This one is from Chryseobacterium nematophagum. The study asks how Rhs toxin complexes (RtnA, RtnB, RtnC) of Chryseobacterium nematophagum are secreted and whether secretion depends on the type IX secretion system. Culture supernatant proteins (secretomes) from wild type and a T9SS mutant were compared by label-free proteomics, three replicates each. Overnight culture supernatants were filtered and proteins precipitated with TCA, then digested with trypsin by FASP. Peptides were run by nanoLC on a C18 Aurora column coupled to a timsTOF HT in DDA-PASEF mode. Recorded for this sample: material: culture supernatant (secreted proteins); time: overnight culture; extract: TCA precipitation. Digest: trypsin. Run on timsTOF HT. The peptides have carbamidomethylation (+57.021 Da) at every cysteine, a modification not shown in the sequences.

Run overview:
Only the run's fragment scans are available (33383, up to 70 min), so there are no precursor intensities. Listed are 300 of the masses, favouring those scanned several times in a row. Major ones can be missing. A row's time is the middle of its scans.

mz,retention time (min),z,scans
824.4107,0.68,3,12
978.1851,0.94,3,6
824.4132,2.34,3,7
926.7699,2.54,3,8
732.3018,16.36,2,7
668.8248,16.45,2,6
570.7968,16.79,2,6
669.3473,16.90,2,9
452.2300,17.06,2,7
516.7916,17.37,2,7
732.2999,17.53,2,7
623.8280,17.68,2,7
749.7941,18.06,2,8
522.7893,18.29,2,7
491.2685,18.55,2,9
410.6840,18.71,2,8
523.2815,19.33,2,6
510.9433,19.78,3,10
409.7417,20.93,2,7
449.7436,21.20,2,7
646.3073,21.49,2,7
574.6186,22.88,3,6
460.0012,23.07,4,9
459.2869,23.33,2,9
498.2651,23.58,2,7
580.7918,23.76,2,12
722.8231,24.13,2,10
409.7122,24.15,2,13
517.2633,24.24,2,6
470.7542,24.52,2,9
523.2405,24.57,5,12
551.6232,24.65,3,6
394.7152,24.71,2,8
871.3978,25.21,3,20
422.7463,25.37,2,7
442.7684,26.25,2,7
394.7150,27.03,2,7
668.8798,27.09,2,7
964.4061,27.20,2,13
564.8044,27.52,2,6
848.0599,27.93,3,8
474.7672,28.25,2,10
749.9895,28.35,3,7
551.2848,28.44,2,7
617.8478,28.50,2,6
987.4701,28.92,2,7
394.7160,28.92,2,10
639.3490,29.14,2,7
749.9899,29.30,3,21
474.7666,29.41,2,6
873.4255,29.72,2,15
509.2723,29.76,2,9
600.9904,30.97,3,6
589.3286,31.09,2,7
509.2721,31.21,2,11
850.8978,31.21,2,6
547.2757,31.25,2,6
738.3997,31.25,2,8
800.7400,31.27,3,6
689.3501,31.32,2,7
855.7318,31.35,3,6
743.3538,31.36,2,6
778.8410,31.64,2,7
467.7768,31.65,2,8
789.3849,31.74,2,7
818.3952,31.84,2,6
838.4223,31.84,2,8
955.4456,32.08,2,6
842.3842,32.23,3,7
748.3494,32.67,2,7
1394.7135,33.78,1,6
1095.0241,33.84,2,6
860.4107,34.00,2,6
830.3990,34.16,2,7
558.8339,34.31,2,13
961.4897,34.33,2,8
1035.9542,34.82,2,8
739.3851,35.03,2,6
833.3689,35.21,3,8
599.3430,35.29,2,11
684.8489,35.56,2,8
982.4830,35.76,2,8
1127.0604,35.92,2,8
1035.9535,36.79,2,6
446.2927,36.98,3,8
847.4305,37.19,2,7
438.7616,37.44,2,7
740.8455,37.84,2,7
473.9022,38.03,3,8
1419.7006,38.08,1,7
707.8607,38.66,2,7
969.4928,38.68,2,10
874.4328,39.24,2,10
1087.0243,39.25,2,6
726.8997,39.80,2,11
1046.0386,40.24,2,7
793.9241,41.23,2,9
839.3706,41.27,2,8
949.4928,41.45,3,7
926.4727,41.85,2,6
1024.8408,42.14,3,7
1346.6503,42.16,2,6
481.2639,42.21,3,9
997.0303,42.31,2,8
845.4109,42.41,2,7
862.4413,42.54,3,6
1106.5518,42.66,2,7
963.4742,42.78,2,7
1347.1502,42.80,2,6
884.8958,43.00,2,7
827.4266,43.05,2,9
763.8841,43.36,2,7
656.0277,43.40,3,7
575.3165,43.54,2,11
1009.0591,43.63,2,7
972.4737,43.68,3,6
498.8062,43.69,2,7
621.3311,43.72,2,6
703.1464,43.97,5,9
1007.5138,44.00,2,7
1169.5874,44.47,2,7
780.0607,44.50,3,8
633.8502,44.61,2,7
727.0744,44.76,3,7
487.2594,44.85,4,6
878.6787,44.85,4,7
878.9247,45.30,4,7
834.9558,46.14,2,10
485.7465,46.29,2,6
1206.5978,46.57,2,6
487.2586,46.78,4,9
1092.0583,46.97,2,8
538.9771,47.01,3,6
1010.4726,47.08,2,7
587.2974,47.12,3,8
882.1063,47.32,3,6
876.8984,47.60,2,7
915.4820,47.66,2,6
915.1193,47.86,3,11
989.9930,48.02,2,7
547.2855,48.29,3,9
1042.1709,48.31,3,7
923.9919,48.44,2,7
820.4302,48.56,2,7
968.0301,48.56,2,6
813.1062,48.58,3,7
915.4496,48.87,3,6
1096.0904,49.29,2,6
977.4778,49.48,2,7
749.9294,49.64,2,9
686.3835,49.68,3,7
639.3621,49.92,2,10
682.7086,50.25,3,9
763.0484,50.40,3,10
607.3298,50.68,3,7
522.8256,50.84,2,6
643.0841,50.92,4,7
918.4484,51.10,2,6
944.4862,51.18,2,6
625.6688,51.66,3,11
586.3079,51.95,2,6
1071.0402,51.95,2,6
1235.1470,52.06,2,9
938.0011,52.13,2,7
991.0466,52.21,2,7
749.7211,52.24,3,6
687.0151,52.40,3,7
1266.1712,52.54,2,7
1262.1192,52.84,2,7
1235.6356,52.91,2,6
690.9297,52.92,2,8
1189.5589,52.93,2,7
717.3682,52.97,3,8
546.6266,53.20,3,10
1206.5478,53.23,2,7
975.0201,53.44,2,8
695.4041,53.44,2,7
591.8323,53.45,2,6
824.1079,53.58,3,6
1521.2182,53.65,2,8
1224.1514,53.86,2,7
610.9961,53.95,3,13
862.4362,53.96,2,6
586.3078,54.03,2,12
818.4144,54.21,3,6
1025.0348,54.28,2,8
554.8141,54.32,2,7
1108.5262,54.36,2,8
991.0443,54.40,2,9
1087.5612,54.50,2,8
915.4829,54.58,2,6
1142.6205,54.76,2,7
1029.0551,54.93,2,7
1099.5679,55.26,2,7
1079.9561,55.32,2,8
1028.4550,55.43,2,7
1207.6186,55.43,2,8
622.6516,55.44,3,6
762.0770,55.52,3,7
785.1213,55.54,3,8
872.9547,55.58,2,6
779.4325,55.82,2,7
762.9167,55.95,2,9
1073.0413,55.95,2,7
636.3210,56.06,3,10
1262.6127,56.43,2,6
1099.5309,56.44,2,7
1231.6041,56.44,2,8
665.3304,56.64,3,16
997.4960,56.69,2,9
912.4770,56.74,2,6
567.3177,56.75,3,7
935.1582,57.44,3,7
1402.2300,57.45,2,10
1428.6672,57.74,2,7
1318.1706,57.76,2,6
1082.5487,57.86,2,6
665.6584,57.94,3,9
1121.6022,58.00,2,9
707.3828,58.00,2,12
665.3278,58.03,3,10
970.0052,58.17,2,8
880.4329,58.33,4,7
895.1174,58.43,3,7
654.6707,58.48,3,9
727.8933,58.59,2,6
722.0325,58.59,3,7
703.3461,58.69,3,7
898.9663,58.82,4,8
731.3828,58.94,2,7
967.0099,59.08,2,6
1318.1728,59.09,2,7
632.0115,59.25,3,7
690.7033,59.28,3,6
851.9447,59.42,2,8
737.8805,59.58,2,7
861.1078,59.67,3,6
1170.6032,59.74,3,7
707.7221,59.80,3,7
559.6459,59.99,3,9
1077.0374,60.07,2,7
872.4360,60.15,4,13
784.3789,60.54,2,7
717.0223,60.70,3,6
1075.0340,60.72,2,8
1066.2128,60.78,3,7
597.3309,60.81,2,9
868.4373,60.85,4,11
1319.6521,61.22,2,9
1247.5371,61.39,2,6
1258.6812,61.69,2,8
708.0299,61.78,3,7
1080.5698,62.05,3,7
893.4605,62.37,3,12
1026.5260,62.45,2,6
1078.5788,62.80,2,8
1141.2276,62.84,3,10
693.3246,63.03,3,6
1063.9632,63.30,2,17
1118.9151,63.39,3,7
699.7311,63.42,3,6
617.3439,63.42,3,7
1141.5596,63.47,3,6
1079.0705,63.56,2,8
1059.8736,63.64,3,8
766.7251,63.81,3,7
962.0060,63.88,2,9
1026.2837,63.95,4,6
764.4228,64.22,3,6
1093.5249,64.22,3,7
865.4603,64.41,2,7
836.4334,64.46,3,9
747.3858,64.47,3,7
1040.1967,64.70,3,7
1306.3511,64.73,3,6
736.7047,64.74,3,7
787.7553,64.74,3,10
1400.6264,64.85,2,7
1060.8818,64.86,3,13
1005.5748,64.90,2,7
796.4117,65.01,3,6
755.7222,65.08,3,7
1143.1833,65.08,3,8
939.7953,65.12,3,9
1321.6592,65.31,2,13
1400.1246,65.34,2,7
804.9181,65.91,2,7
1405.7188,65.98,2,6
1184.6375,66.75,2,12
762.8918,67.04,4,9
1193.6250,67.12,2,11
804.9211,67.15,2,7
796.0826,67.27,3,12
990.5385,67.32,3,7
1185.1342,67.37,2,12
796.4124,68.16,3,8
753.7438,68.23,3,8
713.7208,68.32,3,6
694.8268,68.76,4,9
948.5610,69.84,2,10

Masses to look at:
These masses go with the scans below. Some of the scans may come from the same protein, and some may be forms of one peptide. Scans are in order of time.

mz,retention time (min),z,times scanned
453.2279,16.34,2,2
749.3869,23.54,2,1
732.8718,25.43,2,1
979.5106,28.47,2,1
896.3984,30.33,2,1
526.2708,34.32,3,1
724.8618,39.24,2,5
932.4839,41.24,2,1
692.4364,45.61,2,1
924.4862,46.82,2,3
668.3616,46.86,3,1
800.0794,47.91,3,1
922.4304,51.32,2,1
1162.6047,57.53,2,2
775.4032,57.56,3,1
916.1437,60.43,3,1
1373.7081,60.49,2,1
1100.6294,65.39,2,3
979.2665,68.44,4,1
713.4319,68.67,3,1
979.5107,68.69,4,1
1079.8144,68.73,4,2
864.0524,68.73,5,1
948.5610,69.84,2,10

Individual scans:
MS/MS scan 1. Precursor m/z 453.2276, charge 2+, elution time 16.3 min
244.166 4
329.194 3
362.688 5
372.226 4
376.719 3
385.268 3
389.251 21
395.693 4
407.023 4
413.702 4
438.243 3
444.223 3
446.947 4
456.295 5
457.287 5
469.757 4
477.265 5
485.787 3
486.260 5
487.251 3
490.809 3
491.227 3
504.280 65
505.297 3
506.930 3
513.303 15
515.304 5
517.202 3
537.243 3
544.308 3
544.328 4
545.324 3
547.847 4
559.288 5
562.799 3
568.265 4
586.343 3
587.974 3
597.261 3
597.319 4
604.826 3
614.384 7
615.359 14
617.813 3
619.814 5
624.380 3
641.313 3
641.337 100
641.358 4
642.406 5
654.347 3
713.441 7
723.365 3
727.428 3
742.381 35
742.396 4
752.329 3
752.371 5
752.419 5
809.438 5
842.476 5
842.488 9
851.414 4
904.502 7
Peak annotations:
y6-H2O++ 362.688
y3-NH3 372.226
y3 389.251
precursor-H2O++ 444.223
y4-H2O 486.260
y4-NH3 487.251
y4 504.280
b4 517.202
y5 641.337
y6 742.381
Peptide call: YTHDTIR (0.95)

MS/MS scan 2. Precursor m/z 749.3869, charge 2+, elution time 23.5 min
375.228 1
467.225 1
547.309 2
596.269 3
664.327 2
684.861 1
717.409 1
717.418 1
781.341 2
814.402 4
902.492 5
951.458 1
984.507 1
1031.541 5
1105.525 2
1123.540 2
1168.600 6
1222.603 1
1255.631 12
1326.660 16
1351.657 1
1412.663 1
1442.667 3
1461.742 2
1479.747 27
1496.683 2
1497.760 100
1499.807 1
Peak annotations:
y3 375.228
b4 467.225
y5 547.309
b5 596.269
y13++ 684.861
y7 717.418
b7 781.341
y9 902.492
b9 951.458
y10 1031.541
b11-H2O 1105.525
b11 1123.540
y11 1168.600
b12 1222.603
y12 1255.631
b13 1351.657
precursor 1497.760
Peptide call: EISHEGQGLTAVEK (0.99)

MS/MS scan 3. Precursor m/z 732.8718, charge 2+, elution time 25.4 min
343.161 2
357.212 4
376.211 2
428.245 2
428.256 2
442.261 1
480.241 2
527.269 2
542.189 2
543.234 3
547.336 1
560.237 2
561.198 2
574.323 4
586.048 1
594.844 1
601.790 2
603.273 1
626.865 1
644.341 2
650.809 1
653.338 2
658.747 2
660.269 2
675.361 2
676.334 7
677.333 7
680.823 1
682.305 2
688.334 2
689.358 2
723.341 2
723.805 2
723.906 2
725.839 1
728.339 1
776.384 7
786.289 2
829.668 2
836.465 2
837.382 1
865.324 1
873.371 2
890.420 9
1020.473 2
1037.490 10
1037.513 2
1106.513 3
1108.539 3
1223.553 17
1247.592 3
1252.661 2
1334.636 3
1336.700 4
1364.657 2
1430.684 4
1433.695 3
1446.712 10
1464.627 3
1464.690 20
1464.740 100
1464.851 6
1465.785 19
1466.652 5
Peak annotations:
b3 357.212
b4 428.245
y4-H2O 442.261
y5 574.323
y11-H2O++ 603.273
b12-H2O++ 650.809
y12++ 676.334
b6 689.358
b7 776.384
y8 890.420
y9-NH3 1020.473
y9 1037.490
y10 1108.539
y11 1223.553
b11 1247.592
y12-NH3 1334.636
precursor 1464.740
Peptide call: LKDAFNSDNEIAK (0.99)

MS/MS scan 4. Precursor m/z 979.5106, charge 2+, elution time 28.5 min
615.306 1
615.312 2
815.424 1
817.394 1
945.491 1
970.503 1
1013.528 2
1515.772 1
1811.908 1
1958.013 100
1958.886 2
Peak annotations:
y6 615.312
b8 817.394
b9 945.491
precursor-H2O++ 970.503
y10 1013.528
y15 1515.772
b18 1811.908
precursor 1958.013
Peptide call: ISEITSGEKPSLTPDANAK (0.90)

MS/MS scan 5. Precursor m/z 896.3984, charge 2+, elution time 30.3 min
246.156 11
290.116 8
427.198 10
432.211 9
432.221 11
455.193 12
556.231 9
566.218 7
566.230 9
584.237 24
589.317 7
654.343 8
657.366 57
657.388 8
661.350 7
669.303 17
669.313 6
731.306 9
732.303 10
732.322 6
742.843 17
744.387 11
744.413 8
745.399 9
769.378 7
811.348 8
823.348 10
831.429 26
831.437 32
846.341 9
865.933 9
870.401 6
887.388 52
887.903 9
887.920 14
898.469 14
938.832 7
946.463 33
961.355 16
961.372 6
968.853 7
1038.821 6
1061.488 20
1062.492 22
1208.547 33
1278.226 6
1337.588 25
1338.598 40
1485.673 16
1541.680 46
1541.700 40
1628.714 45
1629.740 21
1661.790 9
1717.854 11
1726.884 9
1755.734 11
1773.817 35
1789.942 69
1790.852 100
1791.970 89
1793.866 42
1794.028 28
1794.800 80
Peak annotations:
y2 246.156
b3-H2O 290.116
a4 427.198
y4 432.221
b4 455.193
b5-H2O 566.230
b5 584.237
y6 657.366
y12++ 669.303
b6 731.306
y13++ 742.843
y7 744.413
y8 831.429
b7 846.341
precursor-H2O++ 887.388
y9 946.463
b8 961.355
y10 1061.488
y10 13C 1062.492
y11 1208.547
y12 1337.588
y12 13C 1338.598
y14 1541.680
y15 1628.714
Peptide call: YSGFEFDDSSPKGEAR (0.99)

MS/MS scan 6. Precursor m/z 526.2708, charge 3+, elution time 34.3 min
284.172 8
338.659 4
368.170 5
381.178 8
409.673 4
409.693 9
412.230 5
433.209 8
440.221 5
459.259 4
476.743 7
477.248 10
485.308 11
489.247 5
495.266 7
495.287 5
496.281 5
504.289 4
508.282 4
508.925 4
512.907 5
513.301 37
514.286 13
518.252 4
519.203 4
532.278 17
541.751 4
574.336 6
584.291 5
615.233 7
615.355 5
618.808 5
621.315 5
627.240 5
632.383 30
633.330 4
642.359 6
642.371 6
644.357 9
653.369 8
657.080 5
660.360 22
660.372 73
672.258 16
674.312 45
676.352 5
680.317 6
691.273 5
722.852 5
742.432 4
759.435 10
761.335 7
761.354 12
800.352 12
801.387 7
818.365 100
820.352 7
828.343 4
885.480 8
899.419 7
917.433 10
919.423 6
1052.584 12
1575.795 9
Peak annotations:
y2 284.172
y6++ 381.178
y7++ 409.693
int DLGF 433.209
a5 485.308
b5-H2O 495.287
b5-NH3 496.281
b5 513.301
y4 514.286
b6-H2O 642.359
b6 660.372
y5 674.312
b7 759.435
y6 761.335
y7-H2O 800.352
y7 818.365
b9-H2O 885.480
y8-H2O 899.419
y8 917.433
Peptide call: KVDLGFVGSCMVHK (0.99)

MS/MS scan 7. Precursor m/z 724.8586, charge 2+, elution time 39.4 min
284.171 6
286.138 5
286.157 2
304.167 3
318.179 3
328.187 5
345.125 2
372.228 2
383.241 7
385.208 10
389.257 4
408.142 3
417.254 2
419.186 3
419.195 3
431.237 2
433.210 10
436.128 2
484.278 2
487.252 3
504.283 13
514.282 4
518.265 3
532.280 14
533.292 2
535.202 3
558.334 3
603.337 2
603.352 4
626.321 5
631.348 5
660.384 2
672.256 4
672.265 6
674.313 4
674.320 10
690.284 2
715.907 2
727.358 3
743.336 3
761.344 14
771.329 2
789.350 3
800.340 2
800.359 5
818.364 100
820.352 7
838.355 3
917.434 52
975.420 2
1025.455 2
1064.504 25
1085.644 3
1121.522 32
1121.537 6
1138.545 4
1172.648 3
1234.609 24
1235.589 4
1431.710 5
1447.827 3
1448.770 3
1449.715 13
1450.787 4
Relative to scan 6, this peptide measures about 128.09 Da lighter. The peaks in common include that scan's y2, y4, y5, y6, y7 and y8. Shifted by that mass: that scan's b5 to 385.208 (b4 here), b6 to 532.280 (b5 here), b7 to 631.348 (b6 here).
Peak annotations:
y2 284.171
int DLG 286.138
int GFV 304.167
int LGF 318.179
b3 328.187
y3 383.241
b4 385.208
int DLGF 433.210
a5 504.283
y4 514.282
b5 532.280
a6 603.352
b6 631.348
y5 674.313
y6-H2O 743.336
y6 761.344
y7-H2O 800.359
y7 818.364
y8 917.434
y9 1064.504
y10 1121.522
y11 1234.609
Peptide call: VDLGFVGSCMVHK (0.99)

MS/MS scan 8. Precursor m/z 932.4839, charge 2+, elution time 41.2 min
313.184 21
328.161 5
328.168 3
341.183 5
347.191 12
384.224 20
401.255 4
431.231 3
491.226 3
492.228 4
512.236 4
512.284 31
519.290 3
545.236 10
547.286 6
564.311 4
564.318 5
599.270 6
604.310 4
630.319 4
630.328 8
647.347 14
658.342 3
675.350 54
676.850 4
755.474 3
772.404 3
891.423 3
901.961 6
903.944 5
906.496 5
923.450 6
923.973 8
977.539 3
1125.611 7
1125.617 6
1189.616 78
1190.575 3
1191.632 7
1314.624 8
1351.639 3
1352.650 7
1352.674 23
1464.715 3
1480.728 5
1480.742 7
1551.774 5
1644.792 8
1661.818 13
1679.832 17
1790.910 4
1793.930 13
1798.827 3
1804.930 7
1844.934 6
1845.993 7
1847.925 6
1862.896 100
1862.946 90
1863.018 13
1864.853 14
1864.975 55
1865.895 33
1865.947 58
Peak annotations:
b3 313.184
int QAQ 328.161
y3 347.191
b4 384.224
int QAQY 491.226
b5 512.284
a6 647.347
b6 675.350
y12++ 676.850
b7 772.404
y8 906.496
precursor-NH3++ 923.973
y9 977.539
y11-CH4SO 1125.617
y11 1189.616
y12 1352.674
y13 1480.742
y14 1551.774
y15-H2O 1661.818
y15 1679.832
Peptide call: ALQAQYPDASVM[Oxidation]LIAEK (0.99)

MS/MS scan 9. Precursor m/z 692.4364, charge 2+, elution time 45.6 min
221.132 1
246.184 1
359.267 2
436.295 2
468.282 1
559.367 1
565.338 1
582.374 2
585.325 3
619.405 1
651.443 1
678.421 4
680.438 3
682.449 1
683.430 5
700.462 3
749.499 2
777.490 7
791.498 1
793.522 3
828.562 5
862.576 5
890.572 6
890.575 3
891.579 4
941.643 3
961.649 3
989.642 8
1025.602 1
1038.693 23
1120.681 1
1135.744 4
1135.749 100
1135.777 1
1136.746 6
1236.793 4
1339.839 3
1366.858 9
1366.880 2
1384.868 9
Peak annotations:
a2 221.132
y2 246.184
y3 359.267
int PPIK 436.295
int PIKE 468.282
y10-H2O++ 559.367
int PPIKE 565.338
int PPIKEL 678.421
int PIKELV 680.438
y6-H2O 682.449
precursor-H2O++ 683.430
y6 700.462
y7 828.562
y8 941.643
b9 1025.602
y9 1038.693
b10-H2O 1120.681
y10 1135.744
y10 13C 1136.746
y11 1236.793
Peptide call: FTPPIKELVLVK (0.99)

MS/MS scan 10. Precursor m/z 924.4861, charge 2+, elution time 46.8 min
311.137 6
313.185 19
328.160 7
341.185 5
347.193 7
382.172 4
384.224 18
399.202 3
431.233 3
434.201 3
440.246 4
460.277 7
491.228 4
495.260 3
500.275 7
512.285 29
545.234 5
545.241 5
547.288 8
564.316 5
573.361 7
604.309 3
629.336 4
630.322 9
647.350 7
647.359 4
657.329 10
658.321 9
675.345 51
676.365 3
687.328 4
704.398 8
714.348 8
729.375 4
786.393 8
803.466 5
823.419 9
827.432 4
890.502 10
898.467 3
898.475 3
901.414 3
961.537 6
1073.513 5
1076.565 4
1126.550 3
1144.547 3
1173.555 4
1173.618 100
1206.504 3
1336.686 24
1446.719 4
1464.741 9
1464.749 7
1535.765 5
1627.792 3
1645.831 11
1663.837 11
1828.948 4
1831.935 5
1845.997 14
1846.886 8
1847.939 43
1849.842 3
Against scan 8, the neutral mass is about 16.00 Da lighter. Shared peaks include scan 8's b3, b4, b5, b6 and y3. Moved by the same mass: that scan's y8 to 890.502, y9 to 961.537, y11 to 1173.618, y12 to 1336.686, y13 to 1464.741.
Peak annotations:
b3 313.185
int QAQ 328.160
y3 347.193
b4 384.224
int SVML 431.233
y4 460.277
int QAQY 491.228
b5-NH3 495.260
b5 512.285
y5 573.361
a6 647.350
b6-H2O 657.329
b6-NH3 658.321
b6 675.345
y6 704.398
y7 803.466
y15-H2O++ 823.419
y8 890.502
y9 961.537
y10 1076.565
b11-H2O 1126.550
y11 1173.618
y12 1336.686
y13-H2O 1446.719
y13 1464.741
y14 1535.765
y15-H2O 1645.831
y15 1663.837
Peptide call: ALQAQYPDASVMLIAEK (0.99)

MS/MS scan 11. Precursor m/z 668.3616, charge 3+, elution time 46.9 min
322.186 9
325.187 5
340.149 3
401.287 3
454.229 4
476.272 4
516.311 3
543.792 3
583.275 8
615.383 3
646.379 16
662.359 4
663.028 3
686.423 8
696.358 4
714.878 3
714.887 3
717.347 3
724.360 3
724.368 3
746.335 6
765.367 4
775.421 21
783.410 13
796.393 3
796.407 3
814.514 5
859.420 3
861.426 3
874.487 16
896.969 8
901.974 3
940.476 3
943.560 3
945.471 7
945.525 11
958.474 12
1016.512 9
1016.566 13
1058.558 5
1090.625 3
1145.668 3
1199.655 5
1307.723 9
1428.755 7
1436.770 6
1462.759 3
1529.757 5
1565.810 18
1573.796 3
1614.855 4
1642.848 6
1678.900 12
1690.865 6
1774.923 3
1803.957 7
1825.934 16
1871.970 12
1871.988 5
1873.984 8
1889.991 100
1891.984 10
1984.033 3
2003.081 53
Peak annotations:
b3 325.187
int PNIE 454.229
y4 476.272
int PNIEE 583.275
y6 646.379
precursor-H2O+++ 662.359
b6 696.358
int PNIEEY 746.335
y7 775.421
y14++ 783.410
b7 859.420
y8 874.487
y16++ 896.969
y9 945.525
y10 1016.566
b9 1058.558
y12 1307.723
y13 1436.770
y14 1565.810
b15 1642.848
y15 1678.900
y16-H2O 1774.923
y17-H2O 1871.970
y17 1889.991
precursor 2003.081
Peptide call: IPNIEEYKAAVEGIDLTK (0.99)
Probable second peptide in the scan: KALVEAEGDFEKAVDILR (3+), giving y3 401.287, y5 615.383, y6 686.423, y7 814.514, y8 943.560, y9 1090.625, y13 1462.759, y15 1690.865, y16 1803.957

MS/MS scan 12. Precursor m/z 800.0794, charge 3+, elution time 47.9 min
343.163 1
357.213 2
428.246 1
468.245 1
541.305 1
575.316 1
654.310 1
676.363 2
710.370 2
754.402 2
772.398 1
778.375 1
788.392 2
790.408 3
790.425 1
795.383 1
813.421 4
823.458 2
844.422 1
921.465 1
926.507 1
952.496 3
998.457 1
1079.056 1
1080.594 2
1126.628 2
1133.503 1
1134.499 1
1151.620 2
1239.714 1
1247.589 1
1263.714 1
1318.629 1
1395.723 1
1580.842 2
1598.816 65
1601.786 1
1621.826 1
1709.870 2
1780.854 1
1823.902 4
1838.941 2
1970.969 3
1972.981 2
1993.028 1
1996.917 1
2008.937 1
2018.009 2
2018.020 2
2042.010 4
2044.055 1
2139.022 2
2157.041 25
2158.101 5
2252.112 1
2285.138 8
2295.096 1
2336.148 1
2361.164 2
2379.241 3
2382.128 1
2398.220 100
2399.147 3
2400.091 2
Against scan 3, the neutral mass is about 933.49 Da heavier. Shared peaks include that scan's b3, b4 and b11. Moved by the same mass: scan 3's y8 to 1823.902 (y16 here), y9 to 1970.969 (y17 here), y10 to 2042.010 (y18 here), y11 to 2157.041 (y19 here).
Peak annotations:
b3 357.213
b4 428.246
y4 468.245
b5 575.316
y6 710.370
y13++ 754.402
b14++ 788.392
y7 823.458
y8 952.496
y9 1080.594
b10 1134.499
y10 1151.620
b11 1247.589
b12 1318.629
y15 1709.870
y16 1823.902
y17 1970.969
b18 2018.009
y18 2042.010
y19-H2O 2139.022
y19 2157.041
b20 2252.112
y20 2285.138
precursor 2398.220
Peptide call: LKDAFNSDNEIAKEIIESYAK (0.99)

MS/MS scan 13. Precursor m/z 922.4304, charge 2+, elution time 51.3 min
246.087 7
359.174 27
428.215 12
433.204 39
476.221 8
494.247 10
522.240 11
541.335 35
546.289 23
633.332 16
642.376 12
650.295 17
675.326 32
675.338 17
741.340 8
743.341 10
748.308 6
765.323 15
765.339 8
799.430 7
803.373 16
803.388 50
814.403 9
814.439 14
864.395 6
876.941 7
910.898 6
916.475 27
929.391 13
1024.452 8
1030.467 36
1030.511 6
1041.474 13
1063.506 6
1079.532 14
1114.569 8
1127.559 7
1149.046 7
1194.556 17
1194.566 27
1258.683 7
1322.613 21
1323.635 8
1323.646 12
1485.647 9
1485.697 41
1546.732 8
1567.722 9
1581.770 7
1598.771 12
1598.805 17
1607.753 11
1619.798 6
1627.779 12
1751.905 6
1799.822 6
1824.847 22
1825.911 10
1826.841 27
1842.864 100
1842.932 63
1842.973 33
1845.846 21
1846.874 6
Peak annotations:
b2 246.087
b3 359.174
y3 433.204
b4 522.240
y4 546.289
b5 650.295
y5 675.326
y11++ 743.341
b6-NH3 748.308
b6 765.323
y6 803.388
y7 916.475
b8-NH3 1024.452
b8 1041.474
y8 1079.532
y9 1194.566
y10 1322.613
y11 1485.697
y12-NH3 1581.770
y12 1598.771
Peptide call: MNIYQDYIQEIEER (0.99)

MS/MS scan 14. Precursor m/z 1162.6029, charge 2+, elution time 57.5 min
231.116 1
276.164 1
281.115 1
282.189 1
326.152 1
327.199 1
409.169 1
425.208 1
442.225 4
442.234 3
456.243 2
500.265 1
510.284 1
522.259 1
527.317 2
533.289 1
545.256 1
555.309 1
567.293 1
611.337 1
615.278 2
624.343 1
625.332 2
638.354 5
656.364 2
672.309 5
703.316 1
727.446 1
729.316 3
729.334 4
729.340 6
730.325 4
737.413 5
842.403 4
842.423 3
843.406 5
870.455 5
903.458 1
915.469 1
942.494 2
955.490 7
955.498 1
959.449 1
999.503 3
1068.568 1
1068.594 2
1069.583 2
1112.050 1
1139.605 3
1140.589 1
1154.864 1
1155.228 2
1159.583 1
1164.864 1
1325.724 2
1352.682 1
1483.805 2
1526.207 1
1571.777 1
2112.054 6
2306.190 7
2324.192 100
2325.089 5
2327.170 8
Peak annotations:
y2 276.164
b3 327.199
b4-NH3 425.208
b4 442.234
int LNDI 456.243
y4 500.265
a5 527.317
b5 555.309
y5 615.278
b6-H2O 638.354
b6 656.364
y6 672.309
y7 729.334
b7-H2O 737.413
y8 842.403
b8 870.455
y9 955.498
b9 999.503
y10 1068.568
y11 1139.605
b12-NH3 1352.682
y19 2112.054
precursor 2324.192
Peptide call: VLNDITVDEWAIIIGGDSHTR (0.99)

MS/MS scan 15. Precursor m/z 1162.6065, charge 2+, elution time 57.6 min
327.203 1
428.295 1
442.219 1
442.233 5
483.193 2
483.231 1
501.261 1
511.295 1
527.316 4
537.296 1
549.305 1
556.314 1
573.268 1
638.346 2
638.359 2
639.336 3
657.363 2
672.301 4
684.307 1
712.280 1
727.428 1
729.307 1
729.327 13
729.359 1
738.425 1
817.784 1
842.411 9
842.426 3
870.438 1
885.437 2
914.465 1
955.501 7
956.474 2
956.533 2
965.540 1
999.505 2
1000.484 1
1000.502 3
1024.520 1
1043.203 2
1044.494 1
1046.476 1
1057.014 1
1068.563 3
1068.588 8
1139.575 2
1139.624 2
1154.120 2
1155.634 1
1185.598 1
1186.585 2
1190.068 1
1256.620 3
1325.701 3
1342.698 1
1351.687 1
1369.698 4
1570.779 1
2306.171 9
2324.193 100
The same precursor as scan 14 and at about the same time. The peaks in common include that scan's b4, b9, y6, y7, y8, y9, y10 and y11.
Peak annotations:
b3 327.203
b4 442.233
y4-NH3 483.231
b5-H2O 537.296
b6-H2O 638.346
b6-NH3 639.336
y6 672.301
y7 729.327
y8 842.411
y16++ 885.437
y9 955.501
b9 999.505
y10 1068.588
y11 1139.624
b10 1185.598
b11 1256.620
y12 1325.701
b12-H2O 1351.687
b12 1369.698
precursor 2324.193
Peptide call: VLNDITVDEWAIIIGGDSHTR (0.99)

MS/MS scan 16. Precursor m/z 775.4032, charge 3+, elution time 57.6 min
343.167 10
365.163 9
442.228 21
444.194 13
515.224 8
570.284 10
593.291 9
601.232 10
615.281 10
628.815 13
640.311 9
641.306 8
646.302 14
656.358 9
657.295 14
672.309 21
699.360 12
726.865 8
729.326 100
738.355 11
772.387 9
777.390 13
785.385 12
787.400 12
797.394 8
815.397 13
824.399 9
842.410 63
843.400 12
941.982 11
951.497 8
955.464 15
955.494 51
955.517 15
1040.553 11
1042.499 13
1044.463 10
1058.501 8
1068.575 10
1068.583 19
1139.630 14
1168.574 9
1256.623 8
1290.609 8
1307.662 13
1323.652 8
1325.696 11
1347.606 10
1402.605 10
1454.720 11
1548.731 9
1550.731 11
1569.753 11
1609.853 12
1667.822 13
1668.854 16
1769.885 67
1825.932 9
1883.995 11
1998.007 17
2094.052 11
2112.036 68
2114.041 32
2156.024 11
The same neutral mass as scan 14, at another charge and at about the same time. Recurring here: that scan's y5, y6, y7, y8, y9, y10, y11 and y19.
Peak annotations:
y7++ 365.163
b4 442.228
y5 615.281
b6 656.358
y6 672.309
y7 729.326
y14++ 785.385
y8-H2O 824.399
y8 842.410
y17++ 941.982
y9 955.494
y10 1068.583
y11 1139.630
b10-NH3 1168.574
b11 1256.623
y12-H2O 1307.662
y12 1325.696
y13 1454.720
y14 1569.753
y15 1668.854
y16 1769.885
y18 1998.007
y19-H2O 2094.052
y19 2112.036
Peptide call: VLNDITVDEWAIIIGGDSHTR (0.99)

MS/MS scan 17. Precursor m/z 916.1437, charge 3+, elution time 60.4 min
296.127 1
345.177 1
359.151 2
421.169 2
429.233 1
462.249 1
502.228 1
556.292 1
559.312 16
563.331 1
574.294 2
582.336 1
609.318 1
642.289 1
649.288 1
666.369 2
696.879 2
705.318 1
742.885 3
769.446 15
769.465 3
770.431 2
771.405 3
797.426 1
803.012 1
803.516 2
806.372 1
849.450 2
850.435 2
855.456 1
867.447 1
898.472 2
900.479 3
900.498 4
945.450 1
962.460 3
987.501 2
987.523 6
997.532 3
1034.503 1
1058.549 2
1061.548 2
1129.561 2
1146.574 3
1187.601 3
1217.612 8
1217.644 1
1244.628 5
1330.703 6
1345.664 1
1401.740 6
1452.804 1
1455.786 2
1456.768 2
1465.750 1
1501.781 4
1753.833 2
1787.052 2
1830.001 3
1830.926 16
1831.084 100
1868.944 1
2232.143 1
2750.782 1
Peak annotations:
int SGTV 345.177
y4 462.249
y5 559.312
b8 705.318
y7 769.446
y8 900.479
b11 962.460
y9 987.523
y10 1058.549
b13 1146.574
y11 1187.601
b14 1217.612
y12 1244.628
b15 1330.703
y13 1345.664
b16 1401.740
Peptide call: GVAFGADSGTVALALATGEASMPIPESVK (0.98)

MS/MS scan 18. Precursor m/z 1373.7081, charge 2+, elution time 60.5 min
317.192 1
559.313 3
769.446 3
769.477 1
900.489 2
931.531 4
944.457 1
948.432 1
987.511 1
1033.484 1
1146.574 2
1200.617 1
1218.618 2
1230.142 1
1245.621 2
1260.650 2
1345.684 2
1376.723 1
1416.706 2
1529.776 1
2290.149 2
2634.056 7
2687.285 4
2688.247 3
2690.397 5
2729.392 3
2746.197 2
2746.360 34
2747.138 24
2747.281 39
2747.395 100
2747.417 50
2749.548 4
The same neutral mass as scan 17, in a different charge state and at about the same time. Recurring here: that scan's b13, y5, y7, y8, y9 and y13.
Peak annotations:
y5 559.313
y7 769.446
y8 900.489
b11-H2O 944.457
y9 987.511
b12 1033.484
b13 1146.574
y13 1345.684
y14 1416.706
y15 1529.776
Peptide call: GVAFGADSGTVALALATGEASMPIPESVK (0.90)

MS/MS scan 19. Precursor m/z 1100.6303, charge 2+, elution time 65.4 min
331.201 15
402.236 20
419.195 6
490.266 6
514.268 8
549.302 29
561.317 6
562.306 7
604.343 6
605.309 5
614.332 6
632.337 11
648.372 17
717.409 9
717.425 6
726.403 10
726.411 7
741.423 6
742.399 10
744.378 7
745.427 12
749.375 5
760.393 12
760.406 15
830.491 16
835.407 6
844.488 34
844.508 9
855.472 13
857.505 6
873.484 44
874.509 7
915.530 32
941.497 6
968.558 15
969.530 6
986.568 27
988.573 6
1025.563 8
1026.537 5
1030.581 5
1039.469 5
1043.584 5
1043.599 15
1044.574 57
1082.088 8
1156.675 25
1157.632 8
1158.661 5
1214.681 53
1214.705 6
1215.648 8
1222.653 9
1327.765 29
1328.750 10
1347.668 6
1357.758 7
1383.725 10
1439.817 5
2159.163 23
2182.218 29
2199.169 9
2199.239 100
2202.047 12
Peak annotations:
y3 331.201
y4 402.236
b4 490.266
y5 549.302
a6 604.343
b6-H2O 614.332
b6 632.337
y6 648.372
b7 760.393
y8 844.488
b8-H2O 855.472
b8 873.484
y9 915.530
b9-H2O 968.558
b9 986.568
b10 1043.584
y10 1044.574
b11 1156.675
y12 1214.681
y13 1327.765
Peptide call: LQTFAAQLLGIEAPVVFAPSK (0.99)
Probable second peptide in the scan: SMVTIAYSGEVPYNEKEALALEALGEVATIK (3+), giving b4 419.195, y10 1030.581, y12 1214.705, y20 2159.163

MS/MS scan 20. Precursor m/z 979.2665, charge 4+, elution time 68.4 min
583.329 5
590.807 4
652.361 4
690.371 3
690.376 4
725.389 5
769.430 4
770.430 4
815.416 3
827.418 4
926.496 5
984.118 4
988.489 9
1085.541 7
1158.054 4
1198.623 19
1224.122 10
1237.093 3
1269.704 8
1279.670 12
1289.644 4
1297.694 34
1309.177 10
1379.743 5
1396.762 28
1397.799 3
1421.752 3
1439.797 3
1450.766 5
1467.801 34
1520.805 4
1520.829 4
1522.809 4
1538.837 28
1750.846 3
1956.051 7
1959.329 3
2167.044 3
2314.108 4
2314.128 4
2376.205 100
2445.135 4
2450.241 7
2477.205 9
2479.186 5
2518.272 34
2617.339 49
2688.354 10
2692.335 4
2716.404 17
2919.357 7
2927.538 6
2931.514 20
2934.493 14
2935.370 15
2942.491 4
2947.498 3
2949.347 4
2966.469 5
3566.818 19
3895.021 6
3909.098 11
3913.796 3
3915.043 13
Peak annotations:
b11-H2O++ 590.807
b13-NH3++ 690.371
b9 988.489
b10 1085.541
b11 1198.623
y21++ 1224.122
a12 1269.704
b12 1297.694
y23++ 1309.177
b13-NH3 1379.743
b13 1396.762
a14 1439.797
b14-NH3 1450.766
b14 1467.801
b15-H2O 1520.829
b15 1538.837
y20 2376.205
y22 2518.272
y23 2617.339
y24 2716.404
Peptide call: QNGKVEFNAPLVVAAPTYNIIDELKAEGDWELLEK (0.60)

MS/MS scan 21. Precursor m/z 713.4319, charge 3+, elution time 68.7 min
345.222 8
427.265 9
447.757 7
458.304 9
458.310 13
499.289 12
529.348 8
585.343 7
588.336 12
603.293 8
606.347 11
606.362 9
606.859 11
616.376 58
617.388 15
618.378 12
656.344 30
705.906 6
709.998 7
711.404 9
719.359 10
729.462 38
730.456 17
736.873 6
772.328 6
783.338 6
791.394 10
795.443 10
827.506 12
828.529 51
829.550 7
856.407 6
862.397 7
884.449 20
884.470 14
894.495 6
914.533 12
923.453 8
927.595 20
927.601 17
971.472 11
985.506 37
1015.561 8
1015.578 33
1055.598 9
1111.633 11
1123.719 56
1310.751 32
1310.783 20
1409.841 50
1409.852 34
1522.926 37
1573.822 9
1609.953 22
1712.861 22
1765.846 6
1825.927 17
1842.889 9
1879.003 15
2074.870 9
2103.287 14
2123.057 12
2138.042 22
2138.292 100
Peak annotations:
y3 345.222
y4 458.310
b10-H2O++ 499.289
y5 529.348
b12++ 606.347
y6 616.376
y7 729.462
b8 827.506
y8 828.529
b9 914.533
y9 927.601
b10 1015.578
y11 1123.719
b13 1310.783
b14 1409.841
b15 1522.926
b16 1609.953
precursor 2138.292
Peptide call: KKGESLLASTPVVVLSAIIGR (0.99)
Probable second peptide in the scan: IFPAGVATGQLVTDIFQYAK (3+), giving b6 585.343, y5 656.344, y7 884.449, y8 985.506, y18 1879.003

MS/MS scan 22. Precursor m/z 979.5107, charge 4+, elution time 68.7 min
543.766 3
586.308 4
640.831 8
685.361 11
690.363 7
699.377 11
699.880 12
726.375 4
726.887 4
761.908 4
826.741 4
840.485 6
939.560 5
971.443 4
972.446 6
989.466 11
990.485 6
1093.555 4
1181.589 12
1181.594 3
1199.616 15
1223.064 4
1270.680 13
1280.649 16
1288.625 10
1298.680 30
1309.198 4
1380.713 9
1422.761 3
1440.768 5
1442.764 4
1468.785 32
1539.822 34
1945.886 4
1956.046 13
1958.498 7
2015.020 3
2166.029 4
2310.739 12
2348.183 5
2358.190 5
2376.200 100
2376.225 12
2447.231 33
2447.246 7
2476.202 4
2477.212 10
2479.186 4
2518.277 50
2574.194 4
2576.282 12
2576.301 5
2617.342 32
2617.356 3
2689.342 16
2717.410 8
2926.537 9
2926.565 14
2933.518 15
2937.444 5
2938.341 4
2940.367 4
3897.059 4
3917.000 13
Peak annotations:
b10++ 543.766
b12-H2O++ 640.831
b13-H2O++ 690.363
b13++ 699.377
b13++ 13C 699.880
b14-NH3++ 726.375
b15-NH3++ 761.908
b9-NH3 972.446
b9 989.466
b11-H2O 1181.594
b11 1199.616
a12 1270.680
b12 1298.680
b13-NH3 1380.713
b14 1468.785
b15 1539.822
b19 2015.020
y20-H2O 2358.190
y20 2376.200
y21 2447.231
y22 2518.277
y23 2617.342
b27 2926.537
Peptide call: QN[Deamidated]GKVEFNAPLVVAAPTYNIIDELKAEGDWELLEK (0.75); or QNGKVEFN[Deamidated]APLVVAAPTYNIIDELKAEGDWELLEK (0.10)

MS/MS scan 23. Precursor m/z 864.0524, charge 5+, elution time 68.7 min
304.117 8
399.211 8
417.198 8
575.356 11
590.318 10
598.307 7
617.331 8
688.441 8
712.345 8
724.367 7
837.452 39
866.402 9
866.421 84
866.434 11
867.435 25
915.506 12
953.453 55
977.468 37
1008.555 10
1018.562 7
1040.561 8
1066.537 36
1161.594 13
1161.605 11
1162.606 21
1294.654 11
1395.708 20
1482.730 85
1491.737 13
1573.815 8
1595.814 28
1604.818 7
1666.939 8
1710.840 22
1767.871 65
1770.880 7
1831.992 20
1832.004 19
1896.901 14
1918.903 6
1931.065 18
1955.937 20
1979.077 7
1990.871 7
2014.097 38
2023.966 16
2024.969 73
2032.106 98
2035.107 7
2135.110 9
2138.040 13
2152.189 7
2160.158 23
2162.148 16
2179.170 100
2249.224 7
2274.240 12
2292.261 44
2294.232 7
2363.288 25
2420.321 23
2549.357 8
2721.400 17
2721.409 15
Peak annotations:
int STD 304.117
y3 399.211
int DIST 417.198
y11++ 590.318
y5 598.307
b11++ 617.331
y6 712.345
b6 724.367
b7 837.452
y8 866.421
y9 953.453
y19++ 977.468
y10 1066.537
y11-H2O 1161.605
b10 1162.606
y12 1294.654
y13 1395.708
y14 1482.730
b13 1491.737
y15 1595.814
b14 1604.818
y16 1710.840
y17 1767.871
b16 1831.992
y18 1896.901
b17 1931.065
b18-H2O 2014.097
y20 2024.969
b18 2032.106
y21 2138.040
b19-NH3 2162.148
b19 2179.170
b20-H2O 2274.240
b20 2292.261
b21 2363.288
b22 2420.321
b23 2549.357
b25 2721.400
Peptide call: AEFFTKLPEVAEEIKVVTFIAGEGDISTDLLSPGNQAHSR (0.99)

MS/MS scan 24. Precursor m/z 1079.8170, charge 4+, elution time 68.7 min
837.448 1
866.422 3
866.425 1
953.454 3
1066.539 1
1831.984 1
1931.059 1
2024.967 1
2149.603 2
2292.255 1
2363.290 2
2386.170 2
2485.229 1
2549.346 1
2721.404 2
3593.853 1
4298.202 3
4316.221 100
Same neutral mass as scan 23, in a different charge state and at about the same time. The peaks in common include scan 23's b20, b21, b23, b25, y8, y9, y10 and y20.
Peak annotations:
b7 837.448
y8 866.422
y9 953.454
y10 1066.539
b16 1831.984
b17 1931.059
y20 2024.967
b20 2292.255
b21 2363.290
y23 2386.170
y24 2485.229
b23 2549.346
b25 2721.404
precursor 4316.221
Peptide call: AEFFTKLPEVAEEIKVVTFIAGEGDISTDLLSPGNQAHSR (0.90)

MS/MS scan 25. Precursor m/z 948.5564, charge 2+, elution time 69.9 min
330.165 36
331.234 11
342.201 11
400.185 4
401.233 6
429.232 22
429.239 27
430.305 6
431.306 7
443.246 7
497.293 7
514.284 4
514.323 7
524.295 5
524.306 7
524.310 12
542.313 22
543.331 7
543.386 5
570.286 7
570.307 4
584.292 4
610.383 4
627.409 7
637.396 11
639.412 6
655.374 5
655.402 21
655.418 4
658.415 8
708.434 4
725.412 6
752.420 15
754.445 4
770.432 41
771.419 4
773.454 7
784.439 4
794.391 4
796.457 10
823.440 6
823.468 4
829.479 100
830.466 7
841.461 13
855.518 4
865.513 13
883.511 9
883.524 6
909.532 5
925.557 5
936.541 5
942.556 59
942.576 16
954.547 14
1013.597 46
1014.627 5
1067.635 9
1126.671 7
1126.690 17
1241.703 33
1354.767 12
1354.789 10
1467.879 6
Peak annotations:
b3 330.165
y3 331.234
int IEV 342.201
int LGND 400.185
b4 429.232
y4 430.305
a5 514.323
b5-H2O 524.310
b5 542.313
y5 543.386
a6 627.409
b6-H2O 637.396
b6 655.402
y6 658.415
b7-H2O 752.420
y7-H2O 754.445
b7 770.432
y8 829.479
a8 855.518
b8-H2O 865.513
b8 883.511
b9-H2O 936.541
y9 942.556
b9 954.547
y10 1013.597
b10 1067.635
y11 1126.690
y12 1241.703
y13 1354.789
y14 1467.879
Peptide call: SIEVLLDLALGNDIVIAK (0.99)

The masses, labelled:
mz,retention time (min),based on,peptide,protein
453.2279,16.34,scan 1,YTHDTIR,Bifunctional aconitate hydratase 2/2-methylisocitrate dehydratase (A0A3M7LES2)
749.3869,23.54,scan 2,EISHEGQGLTAVEK,Bifunctional aconitate hydratase 2/2-methylisocitrate dehydratase (A0A3M7LES2)
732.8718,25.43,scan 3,LKDAFNSDNEIAK,Bifunctional aconitate hydratase 2/2-methylisocitrate dehydratase (A0A3M7LES2)
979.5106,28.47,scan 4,ISEITSGEKPSLTPDANAK,Bifunctional aconitate hydratase 2/2-methylisocitrate dehydratase (A0A3M7LES2)
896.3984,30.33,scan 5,YSGFEFDDSSPKGEAR,Bifunctional aconitate hydratase 2/2-methylisocitrate dehydratase (A0A3M7LES2)
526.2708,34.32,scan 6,KVDLGFVGSCMVHK,Bifunctional aconitate hydratase 2/2-methylisocitrate dehydratase (A0A3M7LES2)
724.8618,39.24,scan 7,VDLGFVGSCMVHK,Bifunctional aconitate hydratase 2/2-methylisocitrate dehydratase (A0A3M7LES2)
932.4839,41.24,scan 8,ALQAQYPDASVM[Oxidation]LIAEK,Bifunctional aconitate hydratase 2/2-methylisocitrate dehydratase (A0A3M7LES2)
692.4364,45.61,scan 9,FTPPIKELVLVK,Bifunctional aconitate hydratase 2/2-methylisocitrate dehydratase (A0A3M7LES2)
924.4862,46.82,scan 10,ALQAQYPDASVMLIAEK,Bifunctional aconitate hydratase 2/2-methylisocitrate dehydratase (A0A3M7LES2)
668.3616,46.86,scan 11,IPNIEEYKAAVEGIDLTK,Bifunctional aconitate hydratase 2/2-methylisocitrate dehydratase (A0A3M7LES2)
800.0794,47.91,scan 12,LKDAFNSDNEIAKEIIESYAK,Bifunctional aconitate hydratase 2/2-methylisocitrate dehydratase (A0A3M7LES2)
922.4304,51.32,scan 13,MNIYQDYIQEIEER,Bifunctional aconitate hydratase 2/2-methylisocitrate dehydratase (A0A3M7LES2)
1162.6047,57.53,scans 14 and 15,VLNDITVDEWAIIIGGDSHTR,Bifunctional aconitate hydratase 2/2-methylisocitrate dehydratase (A0A3M7LES2)
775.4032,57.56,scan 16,VLNDITVDEWAIIIGGDSHTR,Bifunctional aconitate hydratase 2/2-methylisocitrate dehydratase (A0A3M7LES2)
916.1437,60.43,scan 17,GVAFGADSGTVALALATGEASMPIPESVK,Bifunctional aconitate hydratase 2/2-methylisocitrate dehydratase (A0A3M7LES2)
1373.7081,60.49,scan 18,GVAFGADSGTVALALATGEASMPIPESVK,Bifunctional aconitate hydratase 2/2-methylisocitrate dehydratase (A0A3M7LES2)
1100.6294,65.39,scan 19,LQTFAAQLLGIEAPVVFAPSK,Bifunctional aconitate hydratase 2/2-methylisocitrate dehydratase (A0A3M7LES2)
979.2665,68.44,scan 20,QNGKVEFNAPLVVAAPTYNIIDELKAEGDWELLEK (uncertain),"Bifunctional aconitate hydratase 2/2-methylisocitrate dehydratase (A0A3M7LES2), if the peptide is right"
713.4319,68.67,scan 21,KKGESLLASTPVVVLSAIIGR,Bifunctional aconitate hydratase 2/2-methylisocitrate dehydratase (A0A3M7LES2)
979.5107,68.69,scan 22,QN[Deamidated]GKVEFNAPLVVAAPTYNIIDELKAEGDWELLEK (site uncertain),Bifunctional aconitate hydratase 2/2-methylisocitrate dehydratase (A0A3M7LES2)
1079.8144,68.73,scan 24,AEFFTKLPEVAEEIKVVTFIAGEGDISTDLLSPGNQAHSR,Bifunctional aconitate hydratase 2/2-methylisocitrate dehydratase (A0A3M7LES2)
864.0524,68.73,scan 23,AEFFTKLPEVAEEIKVVTFIAGEGDISTDLLSPGNQAHSR,Bifunctional aconitate hydratase 2/2-methylisocitrate dehydratase (A0A3M7LES2)
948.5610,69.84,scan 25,SIEVLLDLALGNDIVIAK,Bifunctional aconitate hydratase 2/2-methylisocitrate dehydratase (A0A3M7LES2)

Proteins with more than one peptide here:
- Scans 1, 2, 3, 4, 5, 6, 7, 8, 9, 10, 11, 12, 13, 14, 15, 16, 17, 18, 19, 21, 22, 23, 24 and 25: 19 peptides of Bifunctional aconitate hydratase 2/2-methylisocitrate dehydratase (D1632_00965, A0A3M7LES2). These scans cover residues 1-14, 101-118, 138-198, 219-235, 376-410, 518-538, 542-570, 682-700, 731-737, 747-760, 776-826 and 875-925 of its 925 residues. Scan 20 may belong here too.